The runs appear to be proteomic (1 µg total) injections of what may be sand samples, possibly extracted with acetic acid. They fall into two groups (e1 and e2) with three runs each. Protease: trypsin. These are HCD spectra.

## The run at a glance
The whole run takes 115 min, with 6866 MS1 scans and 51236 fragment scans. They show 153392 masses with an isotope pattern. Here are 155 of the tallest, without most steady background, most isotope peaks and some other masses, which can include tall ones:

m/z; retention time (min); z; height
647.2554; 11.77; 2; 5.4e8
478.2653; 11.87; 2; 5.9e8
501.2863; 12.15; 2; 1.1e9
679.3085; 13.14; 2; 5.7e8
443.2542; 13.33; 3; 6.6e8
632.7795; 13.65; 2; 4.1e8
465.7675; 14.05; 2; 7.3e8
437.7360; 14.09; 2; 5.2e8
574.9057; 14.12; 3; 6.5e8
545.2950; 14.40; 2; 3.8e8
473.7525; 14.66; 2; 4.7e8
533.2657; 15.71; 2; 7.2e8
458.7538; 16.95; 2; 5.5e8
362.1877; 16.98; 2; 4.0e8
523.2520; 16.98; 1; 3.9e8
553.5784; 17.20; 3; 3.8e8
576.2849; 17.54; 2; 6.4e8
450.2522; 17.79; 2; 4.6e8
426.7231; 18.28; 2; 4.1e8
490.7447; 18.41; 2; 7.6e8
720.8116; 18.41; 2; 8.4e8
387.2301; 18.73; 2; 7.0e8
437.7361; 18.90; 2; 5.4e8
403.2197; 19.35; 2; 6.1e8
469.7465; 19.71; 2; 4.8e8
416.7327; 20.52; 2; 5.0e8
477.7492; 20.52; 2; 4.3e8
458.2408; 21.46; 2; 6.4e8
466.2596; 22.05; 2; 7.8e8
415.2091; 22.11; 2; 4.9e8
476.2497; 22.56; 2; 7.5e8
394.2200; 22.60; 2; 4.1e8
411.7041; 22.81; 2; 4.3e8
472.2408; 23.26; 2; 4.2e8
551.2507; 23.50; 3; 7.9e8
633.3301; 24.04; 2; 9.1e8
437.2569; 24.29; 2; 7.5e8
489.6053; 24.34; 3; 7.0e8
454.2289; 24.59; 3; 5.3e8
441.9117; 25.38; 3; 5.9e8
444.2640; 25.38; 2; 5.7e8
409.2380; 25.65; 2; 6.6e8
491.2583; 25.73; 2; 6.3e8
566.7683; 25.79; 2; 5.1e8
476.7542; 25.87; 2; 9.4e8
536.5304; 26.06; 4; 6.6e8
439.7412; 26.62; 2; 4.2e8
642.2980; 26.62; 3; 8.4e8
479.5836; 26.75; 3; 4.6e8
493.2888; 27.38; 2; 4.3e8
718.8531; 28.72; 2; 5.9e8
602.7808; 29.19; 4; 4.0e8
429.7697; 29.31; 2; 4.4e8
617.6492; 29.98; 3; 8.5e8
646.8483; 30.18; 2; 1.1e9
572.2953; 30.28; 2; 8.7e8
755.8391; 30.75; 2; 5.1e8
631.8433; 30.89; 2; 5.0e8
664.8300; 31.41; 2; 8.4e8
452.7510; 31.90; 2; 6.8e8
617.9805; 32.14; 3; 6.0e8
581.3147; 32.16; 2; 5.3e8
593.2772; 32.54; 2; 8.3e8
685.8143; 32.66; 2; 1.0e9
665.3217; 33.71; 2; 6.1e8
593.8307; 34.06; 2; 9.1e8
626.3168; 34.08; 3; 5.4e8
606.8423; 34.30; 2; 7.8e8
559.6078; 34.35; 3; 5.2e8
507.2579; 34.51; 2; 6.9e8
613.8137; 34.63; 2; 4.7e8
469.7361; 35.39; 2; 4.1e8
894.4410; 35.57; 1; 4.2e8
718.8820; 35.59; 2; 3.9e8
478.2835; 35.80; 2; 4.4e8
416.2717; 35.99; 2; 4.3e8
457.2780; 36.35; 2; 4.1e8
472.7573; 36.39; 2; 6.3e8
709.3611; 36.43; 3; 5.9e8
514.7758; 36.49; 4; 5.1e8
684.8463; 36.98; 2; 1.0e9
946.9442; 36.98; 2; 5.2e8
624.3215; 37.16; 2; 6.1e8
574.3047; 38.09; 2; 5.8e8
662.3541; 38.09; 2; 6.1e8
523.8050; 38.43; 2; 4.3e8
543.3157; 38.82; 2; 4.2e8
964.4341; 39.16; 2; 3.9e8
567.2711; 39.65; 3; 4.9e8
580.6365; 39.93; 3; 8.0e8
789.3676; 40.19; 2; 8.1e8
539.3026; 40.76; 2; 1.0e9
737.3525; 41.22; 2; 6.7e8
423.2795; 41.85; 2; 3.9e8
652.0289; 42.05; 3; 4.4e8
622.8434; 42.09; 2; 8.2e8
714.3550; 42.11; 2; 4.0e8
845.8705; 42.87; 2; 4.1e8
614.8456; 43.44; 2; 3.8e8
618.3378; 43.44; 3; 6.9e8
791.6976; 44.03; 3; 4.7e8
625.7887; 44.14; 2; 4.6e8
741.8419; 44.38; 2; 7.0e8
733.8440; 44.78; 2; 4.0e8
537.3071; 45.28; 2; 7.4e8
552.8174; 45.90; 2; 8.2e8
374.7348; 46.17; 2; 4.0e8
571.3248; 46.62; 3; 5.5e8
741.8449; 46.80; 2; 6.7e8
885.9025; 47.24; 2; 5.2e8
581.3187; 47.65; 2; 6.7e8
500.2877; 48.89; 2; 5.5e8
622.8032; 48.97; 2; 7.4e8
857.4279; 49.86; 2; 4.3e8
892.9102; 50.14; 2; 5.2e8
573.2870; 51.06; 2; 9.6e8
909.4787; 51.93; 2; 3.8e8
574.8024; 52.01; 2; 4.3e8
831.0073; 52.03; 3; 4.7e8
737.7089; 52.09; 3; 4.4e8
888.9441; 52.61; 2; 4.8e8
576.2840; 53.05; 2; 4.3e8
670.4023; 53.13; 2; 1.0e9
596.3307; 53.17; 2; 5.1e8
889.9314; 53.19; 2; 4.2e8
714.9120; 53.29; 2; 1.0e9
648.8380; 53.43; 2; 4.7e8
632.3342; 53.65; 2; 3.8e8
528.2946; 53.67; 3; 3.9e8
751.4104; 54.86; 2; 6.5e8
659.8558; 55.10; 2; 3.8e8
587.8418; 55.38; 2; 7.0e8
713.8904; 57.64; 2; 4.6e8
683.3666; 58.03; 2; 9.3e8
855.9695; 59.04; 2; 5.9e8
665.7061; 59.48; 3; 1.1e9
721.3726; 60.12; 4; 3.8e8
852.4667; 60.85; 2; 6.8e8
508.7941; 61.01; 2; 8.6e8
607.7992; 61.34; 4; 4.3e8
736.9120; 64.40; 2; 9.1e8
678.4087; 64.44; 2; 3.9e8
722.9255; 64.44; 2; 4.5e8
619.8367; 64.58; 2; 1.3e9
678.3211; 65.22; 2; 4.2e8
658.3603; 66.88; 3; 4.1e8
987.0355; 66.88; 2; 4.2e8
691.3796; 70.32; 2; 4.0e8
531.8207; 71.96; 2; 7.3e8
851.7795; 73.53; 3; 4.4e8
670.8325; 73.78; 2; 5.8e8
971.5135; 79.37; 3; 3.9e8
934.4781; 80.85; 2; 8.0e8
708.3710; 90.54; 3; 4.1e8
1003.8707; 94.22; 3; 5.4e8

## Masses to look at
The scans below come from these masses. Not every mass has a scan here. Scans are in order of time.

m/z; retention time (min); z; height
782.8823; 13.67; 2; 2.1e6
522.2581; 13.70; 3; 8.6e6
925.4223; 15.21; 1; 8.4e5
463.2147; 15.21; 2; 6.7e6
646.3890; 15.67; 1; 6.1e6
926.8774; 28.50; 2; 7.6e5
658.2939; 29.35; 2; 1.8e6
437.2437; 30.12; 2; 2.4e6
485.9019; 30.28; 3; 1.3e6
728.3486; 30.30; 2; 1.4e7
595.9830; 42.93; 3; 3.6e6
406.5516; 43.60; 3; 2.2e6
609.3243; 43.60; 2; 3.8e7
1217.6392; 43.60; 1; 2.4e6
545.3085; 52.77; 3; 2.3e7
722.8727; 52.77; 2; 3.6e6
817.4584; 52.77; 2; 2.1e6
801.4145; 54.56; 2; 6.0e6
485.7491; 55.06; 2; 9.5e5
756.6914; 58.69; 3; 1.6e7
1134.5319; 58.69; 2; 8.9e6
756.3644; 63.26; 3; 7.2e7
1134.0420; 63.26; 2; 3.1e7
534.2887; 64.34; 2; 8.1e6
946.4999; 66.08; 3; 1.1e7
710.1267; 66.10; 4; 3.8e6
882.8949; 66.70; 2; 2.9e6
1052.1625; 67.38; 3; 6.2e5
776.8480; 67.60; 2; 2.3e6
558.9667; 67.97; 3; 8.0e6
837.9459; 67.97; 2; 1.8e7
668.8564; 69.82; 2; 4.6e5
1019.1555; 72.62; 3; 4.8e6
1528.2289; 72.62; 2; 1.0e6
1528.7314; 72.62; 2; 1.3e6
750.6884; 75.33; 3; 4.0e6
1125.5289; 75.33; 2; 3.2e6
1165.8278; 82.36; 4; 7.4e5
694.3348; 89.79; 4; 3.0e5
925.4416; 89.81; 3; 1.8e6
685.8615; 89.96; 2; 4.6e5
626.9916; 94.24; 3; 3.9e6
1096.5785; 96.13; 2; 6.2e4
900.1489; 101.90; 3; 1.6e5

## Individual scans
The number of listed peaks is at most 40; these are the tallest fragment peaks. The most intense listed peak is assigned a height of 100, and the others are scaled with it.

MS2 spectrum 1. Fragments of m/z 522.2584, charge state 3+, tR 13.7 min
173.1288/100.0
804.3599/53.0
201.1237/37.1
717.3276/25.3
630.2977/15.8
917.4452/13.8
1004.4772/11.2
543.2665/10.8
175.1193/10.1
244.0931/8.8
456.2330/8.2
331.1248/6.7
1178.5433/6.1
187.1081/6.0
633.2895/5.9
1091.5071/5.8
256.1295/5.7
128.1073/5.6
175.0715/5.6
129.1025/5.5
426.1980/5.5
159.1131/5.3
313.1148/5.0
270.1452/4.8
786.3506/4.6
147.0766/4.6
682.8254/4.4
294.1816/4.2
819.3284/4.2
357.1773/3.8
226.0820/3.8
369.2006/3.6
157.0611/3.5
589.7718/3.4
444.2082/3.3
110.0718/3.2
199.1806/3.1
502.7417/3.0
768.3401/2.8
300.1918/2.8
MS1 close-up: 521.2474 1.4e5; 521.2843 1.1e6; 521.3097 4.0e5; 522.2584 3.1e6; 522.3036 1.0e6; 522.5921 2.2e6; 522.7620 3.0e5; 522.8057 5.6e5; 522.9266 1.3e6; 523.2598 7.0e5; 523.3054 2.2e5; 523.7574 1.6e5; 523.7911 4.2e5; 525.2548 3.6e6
Possible sequences: {"TVVSSSSLSSSSSGHR": "secure"}
Fragment ions:
a2: 173.1288
y8: 804.3599
b2: 201.1237
y7: 717.3276
y6: 630.2977
y9: 917.4452
y10: 1004.4772
y5: 543.2665
y1: 175.1193
y4: 456.2330
y12: 1178.5433
int(VS): 187.1081
y13²⁺: 633.2895
y11: 1091.5071
int(SS): 175.0715
int(VS-CO): 159.1131
y8-H2O: 786.3506
int(SS-CO): 147.0766
y14²⁺: 682.8254
y3: 369.2006
int(SS-H2O): 157.0611
y12²⁺: 589.7718
immonium H: 110.0718
y10²⁺: 502.7417
b3: 300.1918

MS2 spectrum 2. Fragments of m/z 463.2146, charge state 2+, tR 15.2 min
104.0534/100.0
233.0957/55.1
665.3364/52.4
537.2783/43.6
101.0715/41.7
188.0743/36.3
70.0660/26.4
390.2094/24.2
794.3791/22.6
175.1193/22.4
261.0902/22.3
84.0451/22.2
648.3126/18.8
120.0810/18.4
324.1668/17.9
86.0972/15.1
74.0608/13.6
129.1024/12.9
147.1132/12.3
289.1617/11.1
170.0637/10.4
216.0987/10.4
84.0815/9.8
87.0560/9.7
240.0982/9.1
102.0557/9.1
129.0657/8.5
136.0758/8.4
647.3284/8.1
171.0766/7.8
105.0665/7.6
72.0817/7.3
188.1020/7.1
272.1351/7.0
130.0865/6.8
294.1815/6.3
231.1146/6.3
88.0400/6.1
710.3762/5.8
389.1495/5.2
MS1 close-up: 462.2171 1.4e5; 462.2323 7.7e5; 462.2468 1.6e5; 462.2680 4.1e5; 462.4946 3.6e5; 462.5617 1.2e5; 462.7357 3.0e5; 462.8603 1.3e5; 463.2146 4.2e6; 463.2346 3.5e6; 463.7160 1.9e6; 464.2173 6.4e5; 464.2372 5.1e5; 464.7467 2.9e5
Possible sequences: {"MEQFTNR": "secure"}
Fragment ions:
immonium M: 104.0534
a2: 233.0957
y5: 665.3364
y4: 537.2783
immonium Q: 101.0715
y3: 390.2094
y6: 794.3791
y1: 175.1193
b2: 261.0902
immonium E-H2O: 84.0451
y5-NH3: 648.3126
immonium F: 120.0810
y5-H2O²⁺: 324.1668
immonium T: 74.0608
y2: 289.1617
int(TN): 216.0987
immonium N: 87.0560
immonium E: 102.0557
y5-H2O: 647.3284
int(TN-CO): 188.1020
y2-NH3: 272.1351
b3: 389.1495

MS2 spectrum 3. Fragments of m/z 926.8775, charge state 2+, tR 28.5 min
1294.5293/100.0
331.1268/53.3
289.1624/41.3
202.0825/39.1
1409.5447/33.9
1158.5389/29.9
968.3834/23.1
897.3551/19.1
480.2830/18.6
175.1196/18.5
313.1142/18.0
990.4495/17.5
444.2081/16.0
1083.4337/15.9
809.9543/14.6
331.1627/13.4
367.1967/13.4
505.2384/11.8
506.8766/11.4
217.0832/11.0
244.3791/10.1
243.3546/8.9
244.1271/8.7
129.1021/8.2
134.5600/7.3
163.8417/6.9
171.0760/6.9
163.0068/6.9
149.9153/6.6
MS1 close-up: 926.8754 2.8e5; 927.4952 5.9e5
Possible sequences: {"NSEIDPNDAC(cam)TMTDNR": "secure"}
Fragment ions:
y11: 1294.5293
b3: 331.1268
y2: 289.1624
b2: 202.0825
y12: 1409.5447
y8: 968.3834
y7: 897.3551
y1: 175.1196
b3-H2O: 313.1142
b4: 444.2081
y9: 1083.4337
y4: 505.2384
int(SE): 217.0832

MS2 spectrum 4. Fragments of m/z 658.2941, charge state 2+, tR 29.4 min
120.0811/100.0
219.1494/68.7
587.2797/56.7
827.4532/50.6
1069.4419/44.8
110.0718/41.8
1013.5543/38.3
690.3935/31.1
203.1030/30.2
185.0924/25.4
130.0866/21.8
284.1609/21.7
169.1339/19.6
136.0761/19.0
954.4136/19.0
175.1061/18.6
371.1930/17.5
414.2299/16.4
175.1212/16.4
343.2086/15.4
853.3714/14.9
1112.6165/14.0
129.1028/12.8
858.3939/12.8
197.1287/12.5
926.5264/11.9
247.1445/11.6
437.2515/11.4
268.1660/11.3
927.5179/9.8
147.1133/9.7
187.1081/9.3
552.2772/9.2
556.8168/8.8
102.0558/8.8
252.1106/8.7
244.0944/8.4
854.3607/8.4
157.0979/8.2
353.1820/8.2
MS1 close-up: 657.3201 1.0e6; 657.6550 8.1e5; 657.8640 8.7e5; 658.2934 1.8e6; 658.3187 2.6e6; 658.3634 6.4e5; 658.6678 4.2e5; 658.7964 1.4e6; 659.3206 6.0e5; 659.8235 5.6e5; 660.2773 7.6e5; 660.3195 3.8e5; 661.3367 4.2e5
Possible sequences: {"FVDTGEDDVYR": "secure"}
Fragment ions:
immonium F: 120.0811
a2: 219.1494
y9: 1069.4419
immonium Y: 136.0761
y8: 954.4136
y1: 175.1212
y7: 853.3714
b2: 247.1445
y3: 437.2515
y4: 552.2772
immonium E: 102.0558

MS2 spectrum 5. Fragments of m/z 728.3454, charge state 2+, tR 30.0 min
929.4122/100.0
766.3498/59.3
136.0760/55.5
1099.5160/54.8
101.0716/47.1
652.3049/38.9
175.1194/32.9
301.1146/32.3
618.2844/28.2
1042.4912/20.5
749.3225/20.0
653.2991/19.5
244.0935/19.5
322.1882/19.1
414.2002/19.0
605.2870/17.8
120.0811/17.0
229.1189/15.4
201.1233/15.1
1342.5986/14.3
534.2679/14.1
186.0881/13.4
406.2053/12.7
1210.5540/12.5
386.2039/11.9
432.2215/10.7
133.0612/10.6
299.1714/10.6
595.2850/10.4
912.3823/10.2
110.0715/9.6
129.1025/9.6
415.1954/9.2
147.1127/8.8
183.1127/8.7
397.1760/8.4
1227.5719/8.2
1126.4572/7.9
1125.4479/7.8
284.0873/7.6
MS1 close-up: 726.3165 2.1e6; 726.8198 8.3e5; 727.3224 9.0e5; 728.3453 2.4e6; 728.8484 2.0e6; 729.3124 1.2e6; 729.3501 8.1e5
Possible sequences: {"IDQGLYNGYQER": "secure"}
Fragment ions:
y7: 929.4122
y6: 766.3498
immonium Y: 136.0760
y9: 1099.5160
immonium Q: 101.0716
y5: 652.3049
y1: 175.1194
int(DQG): 301.1146
y8: 1042.4912
y6-NH3: 749.3225
int(DQ): 244.0935
b4: 414.2002
y10-H2O²⁺: 605.2870
b2: 229.1189
a2: 201.1233
y11: 1342.5986
int(QG): 186.0881
y10-NH3: 1210.5540
a4: 386.2039
y3: 432.2215
int(QGL): 299.1714
y4: 595.2850
y7-NH3: 912.3823
y3-NH3: 415.1954
b4-NH3: 397.1760
y10: 1227.5719

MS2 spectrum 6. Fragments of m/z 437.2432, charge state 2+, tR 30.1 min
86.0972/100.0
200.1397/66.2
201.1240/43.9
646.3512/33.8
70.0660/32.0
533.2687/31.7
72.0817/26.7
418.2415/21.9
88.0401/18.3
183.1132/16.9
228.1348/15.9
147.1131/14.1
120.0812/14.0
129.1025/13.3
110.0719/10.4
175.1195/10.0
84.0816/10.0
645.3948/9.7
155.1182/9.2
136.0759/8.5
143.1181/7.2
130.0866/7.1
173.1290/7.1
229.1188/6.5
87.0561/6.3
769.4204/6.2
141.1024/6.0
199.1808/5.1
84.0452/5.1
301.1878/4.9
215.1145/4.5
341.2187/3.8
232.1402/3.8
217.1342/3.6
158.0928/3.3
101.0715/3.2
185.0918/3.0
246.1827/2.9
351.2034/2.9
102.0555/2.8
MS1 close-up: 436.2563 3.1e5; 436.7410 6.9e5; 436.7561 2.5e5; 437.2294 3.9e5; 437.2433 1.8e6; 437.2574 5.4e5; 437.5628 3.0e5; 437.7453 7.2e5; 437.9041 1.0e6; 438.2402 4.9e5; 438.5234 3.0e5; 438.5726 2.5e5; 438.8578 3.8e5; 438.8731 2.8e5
Possible sequences: {"NLIDSVGR": "secure"}
Fragment ions:
immonium L/I: 86.0972
a2: 200.1397
int(ID-CO): 201.1240
y6: 646.3512
y5: 533.2687
immonium V: 72.0817
y4: 418.2415
immonium D: 88.0401
b2: 228.1348
y1: 175.1195
int(ID): 229.1188
a1: 87.0561
y2-NH3: 215.1145
b3: 341.2187
y2: 232.1402
y1-NH3: 158.0928

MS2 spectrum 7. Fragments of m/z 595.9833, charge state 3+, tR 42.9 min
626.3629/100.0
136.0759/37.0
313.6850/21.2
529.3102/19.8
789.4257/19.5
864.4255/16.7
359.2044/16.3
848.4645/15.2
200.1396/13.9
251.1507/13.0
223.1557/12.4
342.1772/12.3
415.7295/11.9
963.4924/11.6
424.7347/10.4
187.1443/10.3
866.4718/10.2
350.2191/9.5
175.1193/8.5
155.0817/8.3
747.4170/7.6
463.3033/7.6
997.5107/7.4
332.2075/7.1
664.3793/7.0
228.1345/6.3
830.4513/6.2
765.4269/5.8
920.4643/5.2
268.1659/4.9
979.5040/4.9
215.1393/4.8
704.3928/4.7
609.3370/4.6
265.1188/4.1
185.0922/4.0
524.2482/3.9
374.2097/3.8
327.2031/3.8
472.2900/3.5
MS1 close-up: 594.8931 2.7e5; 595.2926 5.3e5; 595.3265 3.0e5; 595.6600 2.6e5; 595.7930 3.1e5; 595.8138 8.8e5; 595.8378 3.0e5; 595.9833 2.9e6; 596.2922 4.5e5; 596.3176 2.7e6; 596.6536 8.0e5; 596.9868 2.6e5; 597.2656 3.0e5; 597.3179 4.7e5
Possible sequences: {"HIVLSGGTTMYPGLPSR": "secure"}
Fragment ions:
y6: 626.3629
immonium Y: 136.0759
y6²⁺: 313.6850
y5: 529.3102
y7: 789.4257
y3: 359.2044
b9-H2O: 848.4645
b2: 251.1507
a2: 223.1557
y3-NH3: 342.1772
b9-H2O²⁺: 424.7347
b9: 866.4718
b3: 350.2191
y1: 175.1193
int(PG): 155.0817
b8-H2O: 747.4170
b4: 463.3033
b10: 997.5107
b3-H2O: 332.2075
b7: 664.3793
y4-NH3²⁺: 228.1345
b8: 765.4269
y8: 920.4643
int(PGL): 268.1659
b10-H2O: 979.5040
y6-NH3: 609.3370
int(PS): 185.0922
b8-H2O²⁺: 374.2097
y4: 472.2900
Likely co-fragmented peptide: NLVC(cam)SDLLTR, charge 2, m/z 595.82; its peaks: b3 327.2031, y6 704.3928, y7 864.4255, y8 963.4924

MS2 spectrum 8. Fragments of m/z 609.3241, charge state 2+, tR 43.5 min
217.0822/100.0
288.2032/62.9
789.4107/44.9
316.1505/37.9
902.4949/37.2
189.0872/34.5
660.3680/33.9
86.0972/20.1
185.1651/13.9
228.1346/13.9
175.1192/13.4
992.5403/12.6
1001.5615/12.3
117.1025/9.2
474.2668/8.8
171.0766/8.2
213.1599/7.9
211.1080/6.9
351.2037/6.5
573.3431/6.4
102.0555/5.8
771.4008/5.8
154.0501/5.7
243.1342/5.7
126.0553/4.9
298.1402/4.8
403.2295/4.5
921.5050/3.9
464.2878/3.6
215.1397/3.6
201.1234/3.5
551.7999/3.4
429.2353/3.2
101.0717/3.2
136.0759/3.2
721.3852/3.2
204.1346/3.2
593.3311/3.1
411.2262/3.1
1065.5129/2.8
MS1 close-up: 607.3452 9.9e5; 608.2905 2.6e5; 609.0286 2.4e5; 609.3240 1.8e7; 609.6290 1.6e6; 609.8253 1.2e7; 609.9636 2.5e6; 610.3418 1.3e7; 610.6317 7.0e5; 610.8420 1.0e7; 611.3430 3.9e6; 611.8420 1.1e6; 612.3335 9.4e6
Possible sequences: {"SEVLESVADIR": "secure"}
Fragment ions:
b2: 217.0822
y2: 288.2032
y7: 789.4107
b3: 316.1505
y8: 902.4949
a2: 189.0872
y6: 660.3680
immonium L/I: 86.0972
int(VL-CO): 185.1651
y1: 175.1192
y9: 1001.5615
y4: 474.2668
int(VL): 213.1599
immonium E: 102.0555
y7-H2O: 771.4008
int(LE): 243.1342
b3-H2O: 298.1402
y3: 403.2295
int(LE-CO): 215.1397
b4: 429.2353
b4-H2O: 411.2262

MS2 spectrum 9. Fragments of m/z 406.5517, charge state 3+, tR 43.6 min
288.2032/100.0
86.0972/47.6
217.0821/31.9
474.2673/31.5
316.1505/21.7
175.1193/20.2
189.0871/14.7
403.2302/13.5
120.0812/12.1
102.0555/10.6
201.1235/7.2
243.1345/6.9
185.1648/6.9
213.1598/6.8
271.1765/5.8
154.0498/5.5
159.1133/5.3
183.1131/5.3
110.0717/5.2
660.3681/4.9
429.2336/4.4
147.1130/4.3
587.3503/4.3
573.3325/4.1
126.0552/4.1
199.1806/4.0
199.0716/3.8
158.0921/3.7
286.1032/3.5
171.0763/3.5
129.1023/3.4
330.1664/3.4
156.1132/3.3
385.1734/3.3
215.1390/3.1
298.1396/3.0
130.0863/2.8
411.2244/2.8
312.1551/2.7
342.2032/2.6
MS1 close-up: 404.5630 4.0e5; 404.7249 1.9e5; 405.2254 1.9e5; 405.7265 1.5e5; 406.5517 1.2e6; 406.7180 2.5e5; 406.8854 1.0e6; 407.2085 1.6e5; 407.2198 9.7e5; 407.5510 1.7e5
Same neutral mass as scan 8, in a different charge state and at about the same time. Recurring here: that scan's b2, b3, b4, y1, y2, y3, y4 and y6.
Possible sequences: {"SEVLESVADIR": "secure"}
Fragment ions:
y2: 288.2032
immonium L/I: 86.0972
b2: 217.0821
y4: 474.2673
b3: 316.1505
y1: 175.1193
a2: 189.0871
y3: 403.2302
immonium E: 102.0555
int(LE): 243.1345
int(VL-CO): 185.1648
int(VL): 213.1598
y2-NH3: 271.1765
y6: 660.3681
b4: 429.2336
y5: 573.3325
b2-H2O: 199.0716
y1-NH3: 158.0921
int(LES): 330.1664
int(LE-CO): 215.1390
b3-H2O: 298.1396
b4-H2O: 411.2244
int(LES-H2O): 312.1551
int(EVL): 342.2032

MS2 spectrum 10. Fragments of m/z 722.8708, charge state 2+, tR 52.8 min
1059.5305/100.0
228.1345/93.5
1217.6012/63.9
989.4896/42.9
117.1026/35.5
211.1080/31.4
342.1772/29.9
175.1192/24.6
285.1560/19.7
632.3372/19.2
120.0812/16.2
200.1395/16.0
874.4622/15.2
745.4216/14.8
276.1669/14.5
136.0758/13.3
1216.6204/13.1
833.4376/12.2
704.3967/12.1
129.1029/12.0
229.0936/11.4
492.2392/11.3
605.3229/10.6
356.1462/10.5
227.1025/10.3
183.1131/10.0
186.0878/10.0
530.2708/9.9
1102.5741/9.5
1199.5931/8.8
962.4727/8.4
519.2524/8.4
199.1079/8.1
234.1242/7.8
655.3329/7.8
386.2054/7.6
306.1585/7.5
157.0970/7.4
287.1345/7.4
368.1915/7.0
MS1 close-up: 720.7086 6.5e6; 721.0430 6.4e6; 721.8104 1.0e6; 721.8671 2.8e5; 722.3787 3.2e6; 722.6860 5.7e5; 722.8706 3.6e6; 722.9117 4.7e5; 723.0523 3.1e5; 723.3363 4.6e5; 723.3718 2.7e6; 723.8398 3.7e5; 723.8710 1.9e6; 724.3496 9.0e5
Possible sequences: {"VQGTPEEVLWMR": "secure"}
Fragment ions:
y8: 1059.5305
b2: 228.1345
y10: 1217.6012
b2-NH3: 211.1080
y1: 175.1192
b3: 285.1560
a2: 200.1395
y6: 833.4376
y5: 704.3967
y3: 492.2392
y4: 605.3229
int(PEE): 356.1462
int(PE): 227.1025
int(QG): 186.0878
y8²⁺: 530.2708
y10-H2O: 1199.5931
y7: 962.4727
int(TP): 199.1079
b4: 386.2054
y2: 306.1585
int(QGT): 287.1345
b4-H2O: 368.1915

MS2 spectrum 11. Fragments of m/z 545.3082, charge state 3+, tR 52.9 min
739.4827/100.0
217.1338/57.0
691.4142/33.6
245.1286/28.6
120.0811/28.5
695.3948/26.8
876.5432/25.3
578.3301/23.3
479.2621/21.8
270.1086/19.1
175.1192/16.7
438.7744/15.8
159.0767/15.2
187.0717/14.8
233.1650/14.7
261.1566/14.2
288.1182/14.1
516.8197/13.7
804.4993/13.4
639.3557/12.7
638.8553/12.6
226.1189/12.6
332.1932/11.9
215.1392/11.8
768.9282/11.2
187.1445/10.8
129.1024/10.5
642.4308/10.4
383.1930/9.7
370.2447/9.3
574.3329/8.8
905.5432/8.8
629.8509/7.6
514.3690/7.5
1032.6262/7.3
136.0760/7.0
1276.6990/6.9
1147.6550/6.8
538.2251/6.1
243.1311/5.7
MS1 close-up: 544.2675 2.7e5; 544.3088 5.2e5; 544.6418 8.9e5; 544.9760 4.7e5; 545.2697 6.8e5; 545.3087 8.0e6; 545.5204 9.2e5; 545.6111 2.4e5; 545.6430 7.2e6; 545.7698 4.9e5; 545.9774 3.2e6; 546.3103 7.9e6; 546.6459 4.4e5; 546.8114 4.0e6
Possible sequences: {"PFIEDGVHPQLLIR": "secure"}
Fragment ions:
y6: 739.4827
a2: 217.1338
b2: 245.1286
immonium F: 120.0811
y12²⁺: 695.3948
y7: 876.5432
y1: 175.1192
y7²⁺: 438.7744
y9²⁺: 516.8197
y11²⁺ M+1: 639.3557
y11²⁺: 638.8553
int(PQ): 226.1189
y13²⁺: 768.9282
y5: 642.4308
y6²⁺: 370.2447
y10²⁺: 574.3329
y11-H2O²⁺: 629.8509
y4: 514.3690
y9: 1032.6262
y11: 1276.6990
y10: 1147.6550

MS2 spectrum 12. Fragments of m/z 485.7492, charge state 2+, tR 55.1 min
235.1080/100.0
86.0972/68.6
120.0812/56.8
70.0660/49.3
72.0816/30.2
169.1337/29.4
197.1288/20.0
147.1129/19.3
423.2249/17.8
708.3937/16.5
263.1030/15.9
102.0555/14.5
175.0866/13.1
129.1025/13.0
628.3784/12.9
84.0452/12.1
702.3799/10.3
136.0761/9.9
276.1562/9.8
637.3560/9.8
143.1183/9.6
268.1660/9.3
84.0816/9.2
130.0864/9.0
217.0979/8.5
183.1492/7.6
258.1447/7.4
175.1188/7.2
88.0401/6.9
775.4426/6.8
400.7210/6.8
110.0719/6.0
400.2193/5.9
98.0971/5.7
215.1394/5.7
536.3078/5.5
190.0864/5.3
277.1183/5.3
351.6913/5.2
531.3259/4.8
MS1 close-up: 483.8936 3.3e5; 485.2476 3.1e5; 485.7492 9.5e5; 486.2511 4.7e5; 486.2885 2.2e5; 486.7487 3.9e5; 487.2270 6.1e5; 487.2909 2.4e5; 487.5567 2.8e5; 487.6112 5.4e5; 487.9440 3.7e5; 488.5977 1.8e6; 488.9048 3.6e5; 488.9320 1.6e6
Possible sequences: {"DFATIFEK": "secure"}
Fragment ions:
a2: 235.1080
immonium L/I: 86.0972
immonium F: 120.0812
int(TI-H2O): 197.1288
y1: 147.1129
y3: 423.2249
y6: 708.3937
b2: 263.1030
immonium E: 102.0555
y1-H2O: 129.1025
immonium E-H2O: 84.0452
y2: 276.1562
y5: 637.3560
immonium K-NH3: 84.0816
y1-NH3: 130.0864
y2-H2O: 258.1447
a1: 88.0401
int(TI): 215.1394
y4: 536.3078
int(FE): 277.1183

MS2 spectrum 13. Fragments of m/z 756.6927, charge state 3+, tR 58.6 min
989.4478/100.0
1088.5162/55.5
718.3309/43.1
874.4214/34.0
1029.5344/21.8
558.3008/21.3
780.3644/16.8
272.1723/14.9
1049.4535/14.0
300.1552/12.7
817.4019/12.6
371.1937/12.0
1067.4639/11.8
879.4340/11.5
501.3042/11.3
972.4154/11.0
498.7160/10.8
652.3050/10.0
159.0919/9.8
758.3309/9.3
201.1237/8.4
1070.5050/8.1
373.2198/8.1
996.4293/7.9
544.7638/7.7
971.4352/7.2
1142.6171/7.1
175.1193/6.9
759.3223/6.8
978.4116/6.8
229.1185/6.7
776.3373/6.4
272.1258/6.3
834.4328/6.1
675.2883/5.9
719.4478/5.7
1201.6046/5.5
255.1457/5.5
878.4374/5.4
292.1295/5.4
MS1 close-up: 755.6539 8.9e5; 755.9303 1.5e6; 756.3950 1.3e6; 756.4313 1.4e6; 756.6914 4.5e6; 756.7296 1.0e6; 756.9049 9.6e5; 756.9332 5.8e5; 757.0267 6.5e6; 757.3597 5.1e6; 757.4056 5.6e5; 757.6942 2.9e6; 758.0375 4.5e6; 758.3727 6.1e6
Possible sequences: {"QSC(cam)WLTYGAIVN(deam)GVC(cam)GQTPR": "secure"}
Fragment ions:
y9: 989.4478
y10: 1088.5162
y6: 718.3309
y8: 874.4214
y5: 558.3008
y2: 272.1723
b9-H2O: 1049.4535
y7: 817.4019
int(VN(deam)GV): 371.1937
b9: 1067.4639
y9-NH3: 972.4154
immonium W: 159.0919
b6-H2O: 758.3309
y19²⁺: 1070.5050
y3: 373.2198
b8: 996.4293
y10²⁺: 544.7638
y9-H2O: 971.4352
y1: 175.1193
b8-H2O: 978.4116
b6: 776.3373
int(VN(deam)G): 272.1258
b5: 675.2883
y11: 1201.6046
y2-NH3: 255.1457
int(YGA): 292.1295

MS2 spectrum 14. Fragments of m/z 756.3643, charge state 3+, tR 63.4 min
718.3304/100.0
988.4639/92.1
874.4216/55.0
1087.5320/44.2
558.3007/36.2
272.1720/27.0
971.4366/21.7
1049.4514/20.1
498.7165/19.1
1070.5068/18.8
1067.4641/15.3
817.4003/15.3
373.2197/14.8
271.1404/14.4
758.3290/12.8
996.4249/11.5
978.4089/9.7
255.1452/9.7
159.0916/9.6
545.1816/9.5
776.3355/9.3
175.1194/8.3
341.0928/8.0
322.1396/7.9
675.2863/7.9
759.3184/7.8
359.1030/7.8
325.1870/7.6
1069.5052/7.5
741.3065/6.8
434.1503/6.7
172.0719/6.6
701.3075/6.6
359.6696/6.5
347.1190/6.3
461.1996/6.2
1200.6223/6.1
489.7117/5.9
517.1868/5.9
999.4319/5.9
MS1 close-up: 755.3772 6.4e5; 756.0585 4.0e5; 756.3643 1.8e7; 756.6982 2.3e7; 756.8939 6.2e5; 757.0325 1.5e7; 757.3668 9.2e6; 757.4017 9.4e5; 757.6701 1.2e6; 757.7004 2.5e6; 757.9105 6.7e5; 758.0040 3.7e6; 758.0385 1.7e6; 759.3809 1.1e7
Relative to scan 13, this peptide measures about 0.99 Da lighter. Recurring here: that scan's b9, y1, y2, y3, y5, y6, y7 and y8. Moved by the same mass: that scan's y9 to 988.4639, y10 to 1087.5320, y11 to 1200.6223.
Possible sequences: {"QSC(cam)WLTYGAIVNGVC(cam)GQTPR": "secure"}
Fragment ions:
y6: 718.3304
y9: 988.4639
y8: 874.4216
y10: 1087.5320
y5: 558.3007
y2: 272.1720
y9-NH3: 971.4366
b9-H2O: 1049.4514
y10-NH3: 1070.5068
b9: 1067.4641
y7: 817.4003
y3: 373.2197
y5-NH3²⁺: 271.1404
b6-H2O: 758.3290
b8: 996.4249
b8-H2O: 978.4089
y2-NH3: 255.1452
immonium W: 159.0916
b4-NH3: 545.1816
b6: 776.3355
y1: 175.1194
int(TYG): 322.1396
b5: 675.2863
b6-NH3: 759.3184
b3-NH3: 359.1030
int(SC(cam)W): 434.1503
int(NG): 172.0719
y6-NH3: 701.3075
y6²⁺: 359.6696
int(C(cam)W): 347.1190
y11: 1200.6223

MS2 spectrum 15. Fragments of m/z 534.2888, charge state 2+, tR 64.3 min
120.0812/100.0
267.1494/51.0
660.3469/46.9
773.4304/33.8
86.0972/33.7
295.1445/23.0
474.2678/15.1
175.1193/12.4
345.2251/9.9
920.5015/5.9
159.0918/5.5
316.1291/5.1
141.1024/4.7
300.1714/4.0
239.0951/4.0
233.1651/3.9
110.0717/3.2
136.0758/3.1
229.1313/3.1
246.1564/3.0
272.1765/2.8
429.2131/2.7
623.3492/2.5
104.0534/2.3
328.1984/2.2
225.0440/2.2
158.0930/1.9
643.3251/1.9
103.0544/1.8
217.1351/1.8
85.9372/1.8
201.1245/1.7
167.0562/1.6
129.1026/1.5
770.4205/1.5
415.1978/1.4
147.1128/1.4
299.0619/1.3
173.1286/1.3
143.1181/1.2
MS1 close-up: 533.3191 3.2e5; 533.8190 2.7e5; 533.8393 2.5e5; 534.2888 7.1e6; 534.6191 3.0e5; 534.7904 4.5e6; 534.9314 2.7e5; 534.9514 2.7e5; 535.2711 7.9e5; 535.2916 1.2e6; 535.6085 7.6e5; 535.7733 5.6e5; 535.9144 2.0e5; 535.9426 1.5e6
Possible sequences: {"FFIWEVAR": "secure"}
Fragment ions:
immonium F: 120.0812
a2: 267.1494
y5: 660.3469
y6: 773.4304
immonium L/I: 86.0972
b2: 295.1445
y4: 474.2678
y1: 175.1193
y3: 345.2251
y7: 920.5015
immonium W: 159.0918
int(WE): 316.1291
int(IW): 300.1714
y2-NH3: 229.1313
y2: 246.1564
int(IW-CO): 272.1765
int(IWE): 429.2131
y3-NH3: 328.1984
y1-NH3: 158.0930
y5-NH3: 643.3251
int(WEV): 415.1978

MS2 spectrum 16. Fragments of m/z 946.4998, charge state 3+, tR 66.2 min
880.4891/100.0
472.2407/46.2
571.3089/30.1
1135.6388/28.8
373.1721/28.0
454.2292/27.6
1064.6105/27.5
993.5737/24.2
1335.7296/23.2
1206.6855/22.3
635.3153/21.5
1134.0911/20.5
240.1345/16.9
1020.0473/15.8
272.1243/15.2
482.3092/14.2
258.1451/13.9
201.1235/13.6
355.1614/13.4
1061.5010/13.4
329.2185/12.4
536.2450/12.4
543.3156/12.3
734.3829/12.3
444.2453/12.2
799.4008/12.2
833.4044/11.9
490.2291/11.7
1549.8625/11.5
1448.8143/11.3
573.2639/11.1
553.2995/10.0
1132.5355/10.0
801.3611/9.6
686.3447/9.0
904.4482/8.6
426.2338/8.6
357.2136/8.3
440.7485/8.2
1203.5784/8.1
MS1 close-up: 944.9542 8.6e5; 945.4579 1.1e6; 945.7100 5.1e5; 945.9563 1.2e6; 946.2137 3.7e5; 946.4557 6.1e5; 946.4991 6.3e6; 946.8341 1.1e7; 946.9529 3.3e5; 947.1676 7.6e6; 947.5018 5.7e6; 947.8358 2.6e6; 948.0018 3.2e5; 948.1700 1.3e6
Possible sequences: {"VTGVDVPMPYTQTLEAAALPTAEHVVK": "secure"}
Fragment ions:
y8: 880.4891
b5: 472.2407
b6: 571.3089
y11: 1135.6388
int(TGVD): 373.1721
b5-H2O: 454.2292
y10: 1064.6105
y9: 993.5737
y13: 1335.7296
y12: 1206.6855
int(PTAEHV): 635.3153
y21²⁺: 1134.0911
b3-H2O: 240.1345
y19²⁺: 1020.0473
int(GVD): 272.1243
y4: 482.3092
b3: 258.1451
b2: 201.1235
a4: 329.2185
int(PTAEH): 536.2450
a6: 543.3156
a5: 444.2453
b8: 799.4008
int(PYTQ): 490.2291
y15: 1549.8625
y14: 1448.8143
b6-H2O: 553.2995
b4: 357.2136
y8²⁺: 440.7485

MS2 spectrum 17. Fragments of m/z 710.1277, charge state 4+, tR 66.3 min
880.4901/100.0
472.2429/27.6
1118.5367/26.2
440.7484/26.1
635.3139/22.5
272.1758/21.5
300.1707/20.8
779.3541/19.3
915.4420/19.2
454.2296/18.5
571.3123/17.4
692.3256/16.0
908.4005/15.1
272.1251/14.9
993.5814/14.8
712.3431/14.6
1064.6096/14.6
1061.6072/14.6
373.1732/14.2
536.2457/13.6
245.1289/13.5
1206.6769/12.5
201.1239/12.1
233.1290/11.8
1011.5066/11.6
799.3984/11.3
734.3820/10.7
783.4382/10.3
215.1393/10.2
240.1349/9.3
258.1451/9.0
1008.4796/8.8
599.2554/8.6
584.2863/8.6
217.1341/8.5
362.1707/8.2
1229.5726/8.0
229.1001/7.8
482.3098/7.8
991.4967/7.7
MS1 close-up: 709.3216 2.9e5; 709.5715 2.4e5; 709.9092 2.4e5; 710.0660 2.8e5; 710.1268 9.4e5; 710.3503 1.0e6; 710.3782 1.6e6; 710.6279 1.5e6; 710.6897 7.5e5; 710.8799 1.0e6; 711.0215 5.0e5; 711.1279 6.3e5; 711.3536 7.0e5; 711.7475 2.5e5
The same neutral mass as scan 16, in a different charge state and at about the same time. The peaks in common include scan 16's b6, b8, y4, y8, y8²⁺, y9, y10 and y12.
Possible sequences: {"VTGVDVPMPYTQTLEAAALPTAEHVVK": "probable"}
Fragment ions:
y8: 880.4901
b5: 472.2429
y8²⁺: 440.7484
int(PTAEHV): 635.3139
b5-H2O: 454.2296
b6: 571.3123
int(GVD): 272.1251
y9: 993.5814
y10: 1064.6096
int(TGVD): 373.1732
int(PTAEH): 536.2457
y12: 1206.6769
b2: 201.1239
b8: 799.3984
y7: 783.4382
int(TL): 215.1393
b3-H2O: 240.1349
b3: 258.1451
int(PYT): 362.1707
int(PM): 229.1001
y4: 482.3098

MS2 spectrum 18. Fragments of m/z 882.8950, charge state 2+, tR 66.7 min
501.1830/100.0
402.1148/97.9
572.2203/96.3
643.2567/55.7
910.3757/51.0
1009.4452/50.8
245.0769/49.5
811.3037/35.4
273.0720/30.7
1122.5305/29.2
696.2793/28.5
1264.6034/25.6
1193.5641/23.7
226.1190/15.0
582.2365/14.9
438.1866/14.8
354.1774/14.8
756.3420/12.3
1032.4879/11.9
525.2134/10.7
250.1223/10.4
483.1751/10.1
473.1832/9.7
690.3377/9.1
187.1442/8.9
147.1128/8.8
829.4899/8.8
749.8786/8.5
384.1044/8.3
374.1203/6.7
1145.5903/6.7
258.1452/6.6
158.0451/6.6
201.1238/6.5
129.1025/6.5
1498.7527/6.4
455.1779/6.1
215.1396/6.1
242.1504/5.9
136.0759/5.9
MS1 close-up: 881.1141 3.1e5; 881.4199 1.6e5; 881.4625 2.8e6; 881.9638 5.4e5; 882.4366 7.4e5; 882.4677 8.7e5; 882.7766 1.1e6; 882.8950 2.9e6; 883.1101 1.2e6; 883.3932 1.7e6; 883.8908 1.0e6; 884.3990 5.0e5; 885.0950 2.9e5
Possible sequences: no peptide assigned

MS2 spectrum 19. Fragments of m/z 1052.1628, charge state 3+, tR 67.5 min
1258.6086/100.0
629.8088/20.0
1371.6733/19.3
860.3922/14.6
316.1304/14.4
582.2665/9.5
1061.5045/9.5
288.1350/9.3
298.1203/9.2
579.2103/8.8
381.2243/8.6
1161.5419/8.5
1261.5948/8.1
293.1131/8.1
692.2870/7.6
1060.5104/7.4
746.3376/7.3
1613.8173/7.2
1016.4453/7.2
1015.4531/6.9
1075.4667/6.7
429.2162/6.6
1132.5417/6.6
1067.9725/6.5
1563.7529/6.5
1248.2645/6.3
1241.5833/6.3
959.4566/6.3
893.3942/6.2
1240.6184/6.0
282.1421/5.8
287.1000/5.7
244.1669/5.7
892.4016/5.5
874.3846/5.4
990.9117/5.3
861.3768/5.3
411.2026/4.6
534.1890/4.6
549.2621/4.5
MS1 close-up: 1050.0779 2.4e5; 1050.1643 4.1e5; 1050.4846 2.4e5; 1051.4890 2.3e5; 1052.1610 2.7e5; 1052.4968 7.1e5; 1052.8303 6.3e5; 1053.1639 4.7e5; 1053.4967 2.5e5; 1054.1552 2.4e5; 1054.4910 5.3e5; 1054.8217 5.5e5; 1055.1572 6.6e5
Possible sequences: {"EWLNGYESLGGGDYEILPTTVNYSDHPK": "probable"}
Fragment ions:
y11: 1258.6086
y11²⁺: 629.8088
y12: 1371.6733
y7: 860.3922
b2: 316.1304
b5-H2O: 582.2665
y9 M+1: 1061.5045
a2: 288.1350
b2-H2O: 298.1203
y3: 381.2243
y10: 1161.5419
int(YE): 293.1131
y9: 1060.5104
y6: 746.3376
y14: 1613.8173
b9-NH3: 1075.4667
b3: 429.2162
y11-NH3: 1241.5833
y8: 959.4566
int(GGGD): 287.1000
y2: 244.1669
b7-H2O: 874.3846
b3-H2O: 411.2026

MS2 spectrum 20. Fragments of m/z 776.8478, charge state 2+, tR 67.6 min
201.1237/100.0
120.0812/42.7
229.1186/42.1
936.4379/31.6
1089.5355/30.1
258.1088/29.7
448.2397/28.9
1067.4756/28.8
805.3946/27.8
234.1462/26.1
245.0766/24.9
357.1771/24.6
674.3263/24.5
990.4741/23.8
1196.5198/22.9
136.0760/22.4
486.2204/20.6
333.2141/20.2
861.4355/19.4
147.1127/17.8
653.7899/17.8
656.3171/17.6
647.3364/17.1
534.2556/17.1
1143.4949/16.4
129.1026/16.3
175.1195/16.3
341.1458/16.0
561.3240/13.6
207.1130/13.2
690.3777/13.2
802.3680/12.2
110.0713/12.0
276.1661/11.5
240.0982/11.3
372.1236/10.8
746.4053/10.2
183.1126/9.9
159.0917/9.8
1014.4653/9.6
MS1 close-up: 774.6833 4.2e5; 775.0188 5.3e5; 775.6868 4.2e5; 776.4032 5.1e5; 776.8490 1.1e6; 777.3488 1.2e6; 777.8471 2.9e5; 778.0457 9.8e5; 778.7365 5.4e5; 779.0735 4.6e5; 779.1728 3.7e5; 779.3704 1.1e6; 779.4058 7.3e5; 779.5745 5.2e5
Possible sequences: {"DLQEMMDEIDVSK": "secure"}
Fragment ions:
a2: 201.1237
b2: 229.1186
y8: 936.4379
int(QE): 258.1088
y4: 448.2397
y9: 1067.4756
y7: 805.3946
y2: 234.1462
int(DE): 245.0766
b3: 357.1771
y10: 1196.5198
b4: 486.2204
y3: 333.2141
y1: 147.1127
y11-H2O²⁺: 653.7899
y1-H2O: 129.1026
y5: 561.3240
int(QE-H2O): 240.0982
Likely co-fragmented peptide: HPNLPDPGADEVVEDVIEETR, charge 3, m/z 777.71; its peaks: y1 175.1195, y2 276.1661, y4 534.2556, y5 647.3364, b6 674.3263, y6 746.4053, y7 861.4355, y8 990.4741, b10 1014.4653

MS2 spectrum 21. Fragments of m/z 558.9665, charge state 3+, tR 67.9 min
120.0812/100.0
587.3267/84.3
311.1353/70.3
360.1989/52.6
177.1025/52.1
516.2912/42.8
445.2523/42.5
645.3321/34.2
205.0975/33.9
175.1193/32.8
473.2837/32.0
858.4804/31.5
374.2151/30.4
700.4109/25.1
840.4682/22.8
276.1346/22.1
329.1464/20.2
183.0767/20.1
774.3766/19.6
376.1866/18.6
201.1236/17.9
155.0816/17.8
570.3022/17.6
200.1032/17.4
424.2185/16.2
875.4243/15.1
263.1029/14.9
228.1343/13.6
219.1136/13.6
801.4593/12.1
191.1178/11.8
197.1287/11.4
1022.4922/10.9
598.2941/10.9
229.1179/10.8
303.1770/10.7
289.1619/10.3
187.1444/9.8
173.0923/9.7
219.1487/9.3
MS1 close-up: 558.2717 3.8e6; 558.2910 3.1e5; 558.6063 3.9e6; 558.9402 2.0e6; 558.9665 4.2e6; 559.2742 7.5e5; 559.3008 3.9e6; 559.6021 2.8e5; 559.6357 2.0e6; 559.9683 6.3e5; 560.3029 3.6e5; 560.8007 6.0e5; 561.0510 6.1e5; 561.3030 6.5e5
Possible sequences: {"EAQLFDIGTLNLANR": "secure"}
Fragment ions:
immonium F: 120.0812
y5: 587.3267
b3-H2O: 311.1353
y3: 360.1989
y1: 175.1193
y4: 473.2837
y8: 858.4804
y6: 700.4109
y8-H2O: 840.4682
b3: 329.1464
b2-H2O: 183.0767
int(LFD): 376.1866
int(DI-CO): 201.1236
y5-NH3: 570.3022
int(AQ): 200.1032
b4-H2O: 424.2185
int(FD): 263.1029
int(LN): 228.1343
y7: 801.4593
int(DI): 229.1179
y2: 289.1619
a2: 173.0923

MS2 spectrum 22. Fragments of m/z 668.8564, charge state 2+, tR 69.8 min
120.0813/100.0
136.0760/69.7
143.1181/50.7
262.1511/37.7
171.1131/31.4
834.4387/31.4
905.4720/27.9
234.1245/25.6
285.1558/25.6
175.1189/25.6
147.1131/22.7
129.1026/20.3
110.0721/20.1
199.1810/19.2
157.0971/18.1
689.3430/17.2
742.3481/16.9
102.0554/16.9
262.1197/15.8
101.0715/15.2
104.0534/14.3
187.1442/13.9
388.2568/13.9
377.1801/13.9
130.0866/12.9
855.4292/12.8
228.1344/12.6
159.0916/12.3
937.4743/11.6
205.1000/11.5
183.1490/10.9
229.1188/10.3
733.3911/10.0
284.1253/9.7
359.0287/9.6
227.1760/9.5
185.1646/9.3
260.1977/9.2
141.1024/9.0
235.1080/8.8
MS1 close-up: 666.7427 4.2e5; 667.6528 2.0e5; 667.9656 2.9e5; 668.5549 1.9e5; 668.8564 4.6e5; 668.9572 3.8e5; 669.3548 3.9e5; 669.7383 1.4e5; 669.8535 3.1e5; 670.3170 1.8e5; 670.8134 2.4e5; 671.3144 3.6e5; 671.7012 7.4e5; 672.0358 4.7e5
Possible sequences: {"GLNFATCLEGALK": "probable"}
Fragment ions:
immonium F: 120.0813
a2: 143.1181
b2: 171.1131
y8: 834.4387
y9: 905.4720
int(NF-CO): 234.1245
b3: 285.1558
y1: 147.1131
y1-H2O: 129.1026
immonium E: 102.0554
int(NF): 262.1197
y4: 388.2568
y1-NH3: 130.0866
int(LN): 228.1344
y7: 733.3911
y2: 260.1977

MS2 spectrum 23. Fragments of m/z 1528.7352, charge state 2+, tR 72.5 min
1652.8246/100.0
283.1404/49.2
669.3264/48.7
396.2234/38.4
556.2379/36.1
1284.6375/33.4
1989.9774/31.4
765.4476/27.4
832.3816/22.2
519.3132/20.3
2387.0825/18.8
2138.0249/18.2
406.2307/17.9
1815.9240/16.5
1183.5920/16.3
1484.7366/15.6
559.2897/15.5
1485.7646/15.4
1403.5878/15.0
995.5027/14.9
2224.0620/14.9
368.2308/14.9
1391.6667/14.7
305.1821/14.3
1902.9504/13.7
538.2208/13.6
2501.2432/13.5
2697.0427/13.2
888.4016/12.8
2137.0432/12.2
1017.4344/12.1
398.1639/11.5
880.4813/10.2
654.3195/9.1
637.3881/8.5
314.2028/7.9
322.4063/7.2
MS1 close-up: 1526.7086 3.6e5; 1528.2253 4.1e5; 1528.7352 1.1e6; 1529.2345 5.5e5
Possible sequences: {"TGDPGQIYSFSSYPASITSTDDFVLTSAK isolated at M+1": "secure"}
Fragment ions:
y16: 1652.8246
int(PGQ): 283.1404
b7: 669.3264
int(PGQI): 396.2234
b6: 556.2379
y12: 1284.6375
y19: 1989.9774
y7: 765.4476
b8: 832.3816
y5: 519.3132
y22: 2387.0825
y4: 406.2307
y17: 1815.9240
y11: 1183.5920
y14: 1484.7366
int(PGQIY): 559.2897
b13: 1403.5878
y9: 995.5027
y21: 2224.0620
y26²⁺: 1391.6667
y3: 305.1821
y18: 1902.9504
b6-H2O: 538.2208
y20: 2137.0432
int(DPGQ): 398.1639
y8: 880.4813

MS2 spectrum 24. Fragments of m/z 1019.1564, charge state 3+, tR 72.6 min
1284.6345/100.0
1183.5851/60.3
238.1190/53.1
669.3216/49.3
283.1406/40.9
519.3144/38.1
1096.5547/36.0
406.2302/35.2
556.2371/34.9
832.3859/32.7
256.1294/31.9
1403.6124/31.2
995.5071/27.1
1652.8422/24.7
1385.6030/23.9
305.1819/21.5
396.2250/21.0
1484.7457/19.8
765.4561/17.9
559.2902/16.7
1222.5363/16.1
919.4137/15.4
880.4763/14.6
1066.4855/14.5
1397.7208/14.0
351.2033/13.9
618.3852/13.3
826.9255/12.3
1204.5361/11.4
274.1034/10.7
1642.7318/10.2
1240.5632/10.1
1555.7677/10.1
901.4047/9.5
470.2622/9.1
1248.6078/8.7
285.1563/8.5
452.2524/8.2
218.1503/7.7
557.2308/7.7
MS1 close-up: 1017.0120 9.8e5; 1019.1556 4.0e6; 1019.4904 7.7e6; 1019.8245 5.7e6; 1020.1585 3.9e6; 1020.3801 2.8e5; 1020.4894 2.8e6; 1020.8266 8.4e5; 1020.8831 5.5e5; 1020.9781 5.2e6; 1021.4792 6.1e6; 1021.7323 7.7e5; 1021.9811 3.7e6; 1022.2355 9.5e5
Possible sequences: {"TGDPGQIYSFSSYPASITSTDDFVLTSAK": "secure"}
Fragment ions:
y12: 1284.6345
y11: 1183.5851
int(PAS-H2O): 238.1190
b7: 669.3216
int(PGQ): 283.1406
y5: 519.3144
y10: 1096.5547
y4: 406.2302
b6: 556.2371
b8: 832.3859
int(PAS): 256.1294
b13: 1403.6124
y9: 995.5071
y16: 1652.8422
b13-H2O: 1385.6030
y3: 305.1819
int(PGQI): 396.2250
y14: 1484.7457
y7: 765.4561
int(PGQIY): 559.2902
b12-H2O: 1222.5363
b9: 919.4137
y8: 880.4763
b10: 1066.4855
y13: 1397.7208
y6: 618.3852
y16²⁺: 826.9255
b3: 274.1034
b9-H2O: 901.4047
int(PASIT): 470.2622
y2: 218.1503

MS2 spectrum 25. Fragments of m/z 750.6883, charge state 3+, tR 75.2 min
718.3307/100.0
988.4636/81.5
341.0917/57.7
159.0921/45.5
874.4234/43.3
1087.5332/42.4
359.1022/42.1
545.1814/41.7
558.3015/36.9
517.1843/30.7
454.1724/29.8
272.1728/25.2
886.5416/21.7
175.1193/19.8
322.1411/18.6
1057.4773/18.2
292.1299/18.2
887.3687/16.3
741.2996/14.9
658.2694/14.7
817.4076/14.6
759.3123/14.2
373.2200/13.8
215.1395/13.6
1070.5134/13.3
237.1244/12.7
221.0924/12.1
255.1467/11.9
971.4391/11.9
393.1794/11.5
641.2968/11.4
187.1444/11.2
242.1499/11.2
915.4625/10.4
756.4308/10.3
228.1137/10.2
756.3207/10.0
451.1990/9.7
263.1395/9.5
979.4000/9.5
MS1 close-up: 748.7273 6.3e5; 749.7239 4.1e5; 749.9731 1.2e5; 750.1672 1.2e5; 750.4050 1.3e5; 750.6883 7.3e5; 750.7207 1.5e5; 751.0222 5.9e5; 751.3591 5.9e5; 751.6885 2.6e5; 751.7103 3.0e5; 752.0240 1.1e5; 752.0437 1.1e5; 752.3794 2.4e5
Relative to scan 14, the neutral mass is about 17.03 Da lighter. Recurring here: scan 14's y2, y3, y5, y6, y7, y8, y9 and y10. Moved by the same mass: scan 14's b5 to 658.2694, b6 to 759.3123, b8 to 979.4000.
Possible sequences: {"(pyro)-QSC(cam)WLTYGAIVNGVC(cam)GQTPR": "secure"}
Fragment ions:
y6: 718.3307
y9: 988.4636
b3-H2O: 341.0917
immonium W: 159.0921
y8: 874.4234
y10: 1087.5332
b3: 359.1022
b4: 545.1814
y5: 558.3015
a4: 517.1843
y2: 272.1728
y1: 175.1193
int(TYG): 322.1411
int(YGA): 292.1299
b6-H2O: 741.2996
b5: 658.2694
y7: 817.4076
b6: 759.3123
y3: 373.2200
int(LT): 215.1395
y10-NH3: 1070.5134
int(YG): 221.0924
y2-NH3: 255.1467
y9-NH3: 971.4391
int(TYGA): 393.1794
int(LT-CO): 187.1444
int(GAI): 242.1499
b8: 979.4000

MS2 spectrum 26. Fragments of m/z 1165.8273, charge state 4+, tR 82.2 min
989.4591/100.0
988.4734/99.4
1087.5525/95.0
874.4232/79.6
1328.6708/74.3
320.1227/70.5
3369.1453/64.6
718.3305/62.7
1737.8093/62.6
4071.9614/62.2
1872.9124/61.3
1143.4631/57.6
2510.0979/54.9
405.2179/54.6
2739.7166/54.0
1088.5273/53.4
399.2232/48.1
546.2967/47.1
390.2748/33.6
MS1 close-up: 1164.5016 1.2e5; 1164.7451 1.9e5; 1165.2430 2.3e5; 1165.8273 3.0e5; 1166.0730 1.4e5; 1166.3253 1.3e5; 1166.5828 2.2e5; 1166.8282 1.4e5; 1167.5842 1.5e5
Possible sequences: no peptide assigned

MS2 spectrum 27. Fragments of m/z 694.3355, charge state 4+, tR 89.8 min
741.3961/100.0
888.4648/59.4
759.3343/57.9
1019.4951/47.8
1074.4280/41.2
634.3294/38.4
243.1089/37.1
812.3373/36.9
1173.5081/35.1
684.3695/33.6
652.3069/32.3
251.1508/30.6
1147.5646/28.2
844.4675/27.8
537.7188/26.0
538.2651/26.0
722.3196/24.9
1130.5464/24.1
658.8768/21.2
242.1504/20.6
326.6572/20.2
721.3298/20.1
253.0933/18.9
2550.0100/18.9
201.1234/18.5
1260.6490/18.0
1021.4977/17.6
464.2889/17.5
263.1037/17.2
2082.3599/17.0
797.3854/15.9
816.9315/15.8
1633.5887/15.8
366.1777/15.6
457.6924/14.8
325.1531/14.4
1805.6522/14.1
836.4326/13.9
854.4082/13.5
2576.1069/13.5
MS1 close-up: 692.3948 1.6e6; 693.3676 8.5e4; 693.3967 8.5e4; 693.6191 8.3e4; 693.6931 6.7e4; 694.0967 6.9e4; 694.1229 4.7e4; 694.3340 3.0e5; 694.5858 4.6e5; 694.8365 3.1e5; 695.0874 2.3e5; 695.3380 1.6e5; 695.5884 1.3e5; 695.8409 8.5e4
Possible sequences: {"LHATDNC(cam)FDVVNGALQMFGGYGFLK": "secure"}
Fragment ions:
y7: 741.3961
y8: 888.4648
b9: 1074.4280
int(NGA): 243.1089
b7: 812.3373
b10: 1173.5081
y6: 684.3695
b6: 652.3069
b2: 251.1508
y10: 1147.5646
b9²⁺: 537.7188
b5: 538.2651
b13²⁺: 722.3196
y10-NH3: 1130.5464
int(LQ): 242.1504
b6²⁺: 326.6572
y11: 1260.6490
y4: 464.2889
int(FD): 263.1037

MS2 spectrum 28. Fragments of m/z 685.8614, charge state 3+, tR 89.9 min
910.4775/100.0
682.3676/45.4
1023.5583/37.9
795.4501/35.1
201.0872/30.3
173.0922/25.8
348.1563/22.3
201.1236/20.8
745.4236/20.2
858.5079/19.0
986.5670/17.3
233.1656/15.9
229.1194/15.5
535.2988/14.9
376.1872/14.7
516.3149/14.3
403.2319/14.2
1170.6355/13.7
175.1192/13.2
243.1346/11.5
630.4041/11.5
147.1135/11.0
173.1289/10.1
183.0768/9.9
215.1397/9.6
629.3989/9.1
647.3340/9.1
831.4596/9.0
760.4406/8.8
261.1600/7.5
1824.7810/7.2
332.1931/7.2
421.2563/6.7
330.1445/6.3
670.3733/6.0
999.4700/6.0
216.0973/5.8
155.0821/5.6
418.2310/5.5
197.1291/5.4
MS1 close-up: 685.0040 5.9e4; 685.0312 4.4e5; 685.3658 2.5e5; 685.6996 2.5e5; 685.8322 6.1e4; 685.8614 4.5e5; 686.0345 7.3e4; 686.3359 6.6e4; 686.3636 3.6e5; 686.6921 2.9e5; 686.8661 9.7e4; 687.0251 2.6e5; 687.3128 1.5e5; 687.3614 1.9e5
Possible sequences: no reliable match

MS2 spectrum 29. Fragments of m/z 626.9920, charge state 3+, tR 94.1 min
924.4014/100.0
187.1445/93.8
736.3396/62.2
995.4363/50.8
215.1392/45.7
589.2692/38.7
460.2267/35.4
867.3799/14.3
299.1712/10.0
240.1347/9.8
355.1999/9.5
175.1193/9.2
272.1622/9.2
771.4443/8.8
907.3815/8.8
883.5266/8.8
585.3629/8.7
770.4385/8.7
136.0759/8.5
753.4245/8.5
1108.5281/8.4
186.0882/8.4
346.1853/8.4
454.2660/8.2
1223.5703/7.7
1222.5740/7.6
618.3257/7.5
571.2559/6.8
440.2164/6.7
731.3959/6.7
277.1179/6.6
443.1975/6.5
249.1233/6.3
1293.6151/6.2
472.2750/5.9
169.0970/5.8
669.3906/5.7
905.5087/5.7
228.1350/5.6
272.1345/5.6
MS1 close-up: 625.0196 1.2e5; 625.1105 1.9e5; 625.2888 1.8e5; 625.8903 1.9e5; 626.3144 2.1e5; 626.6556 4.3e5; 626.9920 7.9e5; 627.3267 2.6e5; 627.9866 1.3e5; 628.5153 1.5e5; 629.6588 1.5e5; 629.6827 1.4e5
Possible sequences: none found

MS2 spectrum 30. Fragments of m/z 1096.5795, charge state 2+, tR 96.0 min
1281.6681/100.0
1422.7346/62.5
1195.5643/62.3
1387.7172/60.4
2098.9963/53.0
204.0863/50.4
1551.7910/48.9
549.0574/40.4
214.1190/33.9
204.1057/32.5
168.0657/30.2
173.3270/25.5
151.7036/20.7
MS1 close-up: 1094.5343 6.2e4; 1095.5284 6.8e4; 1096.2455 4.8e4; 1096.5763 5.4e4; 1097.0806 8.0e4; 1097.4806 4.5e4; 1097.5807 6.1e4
Possible sequences: {"QQLLEPTGKGGAKGEGFDVMK isolated at M+2": "uncertain"}
Fragment ions:
y12: 1195.5643
b16: 1551.7910

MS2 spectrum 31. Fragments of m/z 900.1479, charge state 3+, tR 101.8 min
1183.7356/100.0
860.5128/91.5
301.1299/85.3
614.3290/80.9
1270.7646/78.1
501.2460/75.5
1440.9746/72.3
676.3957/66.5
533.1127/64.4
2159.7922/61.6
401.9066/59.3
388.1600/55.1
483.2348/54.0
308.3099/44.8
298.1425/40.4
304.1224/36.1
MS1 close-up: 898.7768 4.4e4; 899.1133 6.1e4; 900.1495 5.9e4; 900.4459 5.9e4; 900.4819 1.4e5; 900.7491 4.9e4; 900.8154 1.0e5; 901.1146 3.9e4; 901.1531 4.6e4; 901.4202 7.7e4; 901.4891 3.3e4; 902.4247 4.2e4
Possible sequences: {"WNSLIPQGQC(cam)MLSPLIIAILDTSK": "probable"}
Fragment ions:
y11: 1183.7356
y8: 860.5128
b2: 301.1299
b5: 614.3290
y12: 1270.7646
b4: 501.2460
y6: 676.3957
b3: 388.1600
b4-H2O: 483.2348

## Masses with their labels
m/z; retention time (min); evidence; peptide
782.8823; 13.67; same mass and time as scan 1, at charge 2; TVVSSSSLSSSSSGHR
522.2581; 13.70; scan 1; TVVSSSSLSSSSSGHR
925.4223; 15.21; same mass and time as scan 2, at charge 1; MEQFTNR
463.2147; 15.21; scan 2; MEQFTNR
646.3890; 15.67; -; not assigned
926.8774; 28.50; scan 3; NSEIDPNDAC(cam)TMTDNR
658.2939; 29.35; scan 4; FVDTGEDDVYR
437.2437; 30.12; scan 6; NLIDSVGR
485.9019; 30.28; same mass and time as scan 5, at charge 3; IDQGLYNGYQER
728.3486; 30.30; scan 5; IDQGLYNGYQER
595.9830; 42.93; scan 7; HIVLSGGTTMYPGLPSR
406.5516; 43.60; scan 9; SEVLESVADIR
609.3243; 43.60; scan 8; SEVLESVADIR
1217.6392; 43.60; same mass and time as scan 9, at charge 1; SEVLESVADIR
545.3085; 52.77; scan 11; PFIEDGVHPQLLIR
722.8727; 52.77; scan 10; VQGTPEEVLWMR
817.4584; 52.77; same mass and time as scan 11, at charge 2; PFIEDGVHPQLLIR
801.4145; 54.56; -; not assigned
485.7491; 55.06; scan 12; DFATIFEK
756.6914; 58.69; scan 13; QSC(cam)WLTYGAIVN(deam)GVC(cam)GQTPR
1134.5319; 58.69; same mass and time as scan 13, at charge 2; QSC(cam)WLTYGAIVN(deam)GVC(cam)GQTPR
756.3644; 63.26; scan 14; QSC(cam)WLTYGAIVNGVC(cam)GQTPR
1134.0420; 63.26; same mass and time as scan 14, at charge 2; QSC(cam)WLTYGAIVNGVC(cam)GQTPR
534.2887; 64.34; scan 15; FFIWEVAR
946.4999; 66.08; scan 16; VTGVDVPMPYTQTLEAAALPTAEHVVK
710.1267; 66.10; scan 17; VTGVDVPMPYTQTLEAAALPTAEHVVK
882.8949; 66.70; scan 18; not assigned
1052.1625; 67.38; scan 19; EWLNGYESLGGGDYEILPTTVNYSDHPK
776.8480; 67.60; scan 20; DLQEMMDEIDVSK
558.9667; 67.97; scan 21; EAQLFDIGTLNLANR
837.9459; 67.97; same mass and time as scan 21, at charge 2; EAQLFDIGTLNLANR
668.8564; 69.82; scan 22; GLNFATCLEGALK
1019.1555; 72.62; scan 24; TGDPGQIYSFSSYPASITSTDDFVLTSAK
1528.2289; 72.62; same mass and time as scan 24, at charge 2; TGDPGQIYSFSSYPASITSTDDFVLTSAK
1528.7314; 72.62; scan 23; TGDPGQIYSFSSYPASITSTDDFVLTSAK isolated at M+1
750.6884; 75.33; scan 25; (pyro)-QSC(cam)WLTYGAIVNGVC(cam)GQTPR
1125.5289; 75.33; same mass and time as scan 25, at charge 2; (pyro)-QSC(cam)WLTYGAIVNGVC(cam)GQTPR
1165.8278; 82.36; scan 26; not assigned
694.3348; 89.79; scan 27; LHATDNC(cam)FDVVNGALQMFGGYGFLK
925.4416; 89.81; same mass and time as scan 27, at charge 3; LHATDNC(cam)FDVVNGALQMFGGYGFLK
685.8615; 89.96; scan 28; not assigned
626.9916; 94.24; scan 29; not assigned
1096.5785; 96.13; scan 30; QQLLEPTGKGGAKGEGFDVMK isolated at M+2 (only a guess)
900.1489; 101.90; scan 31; WNSLIPQGQC(cam)MLSPLIIAILDTSK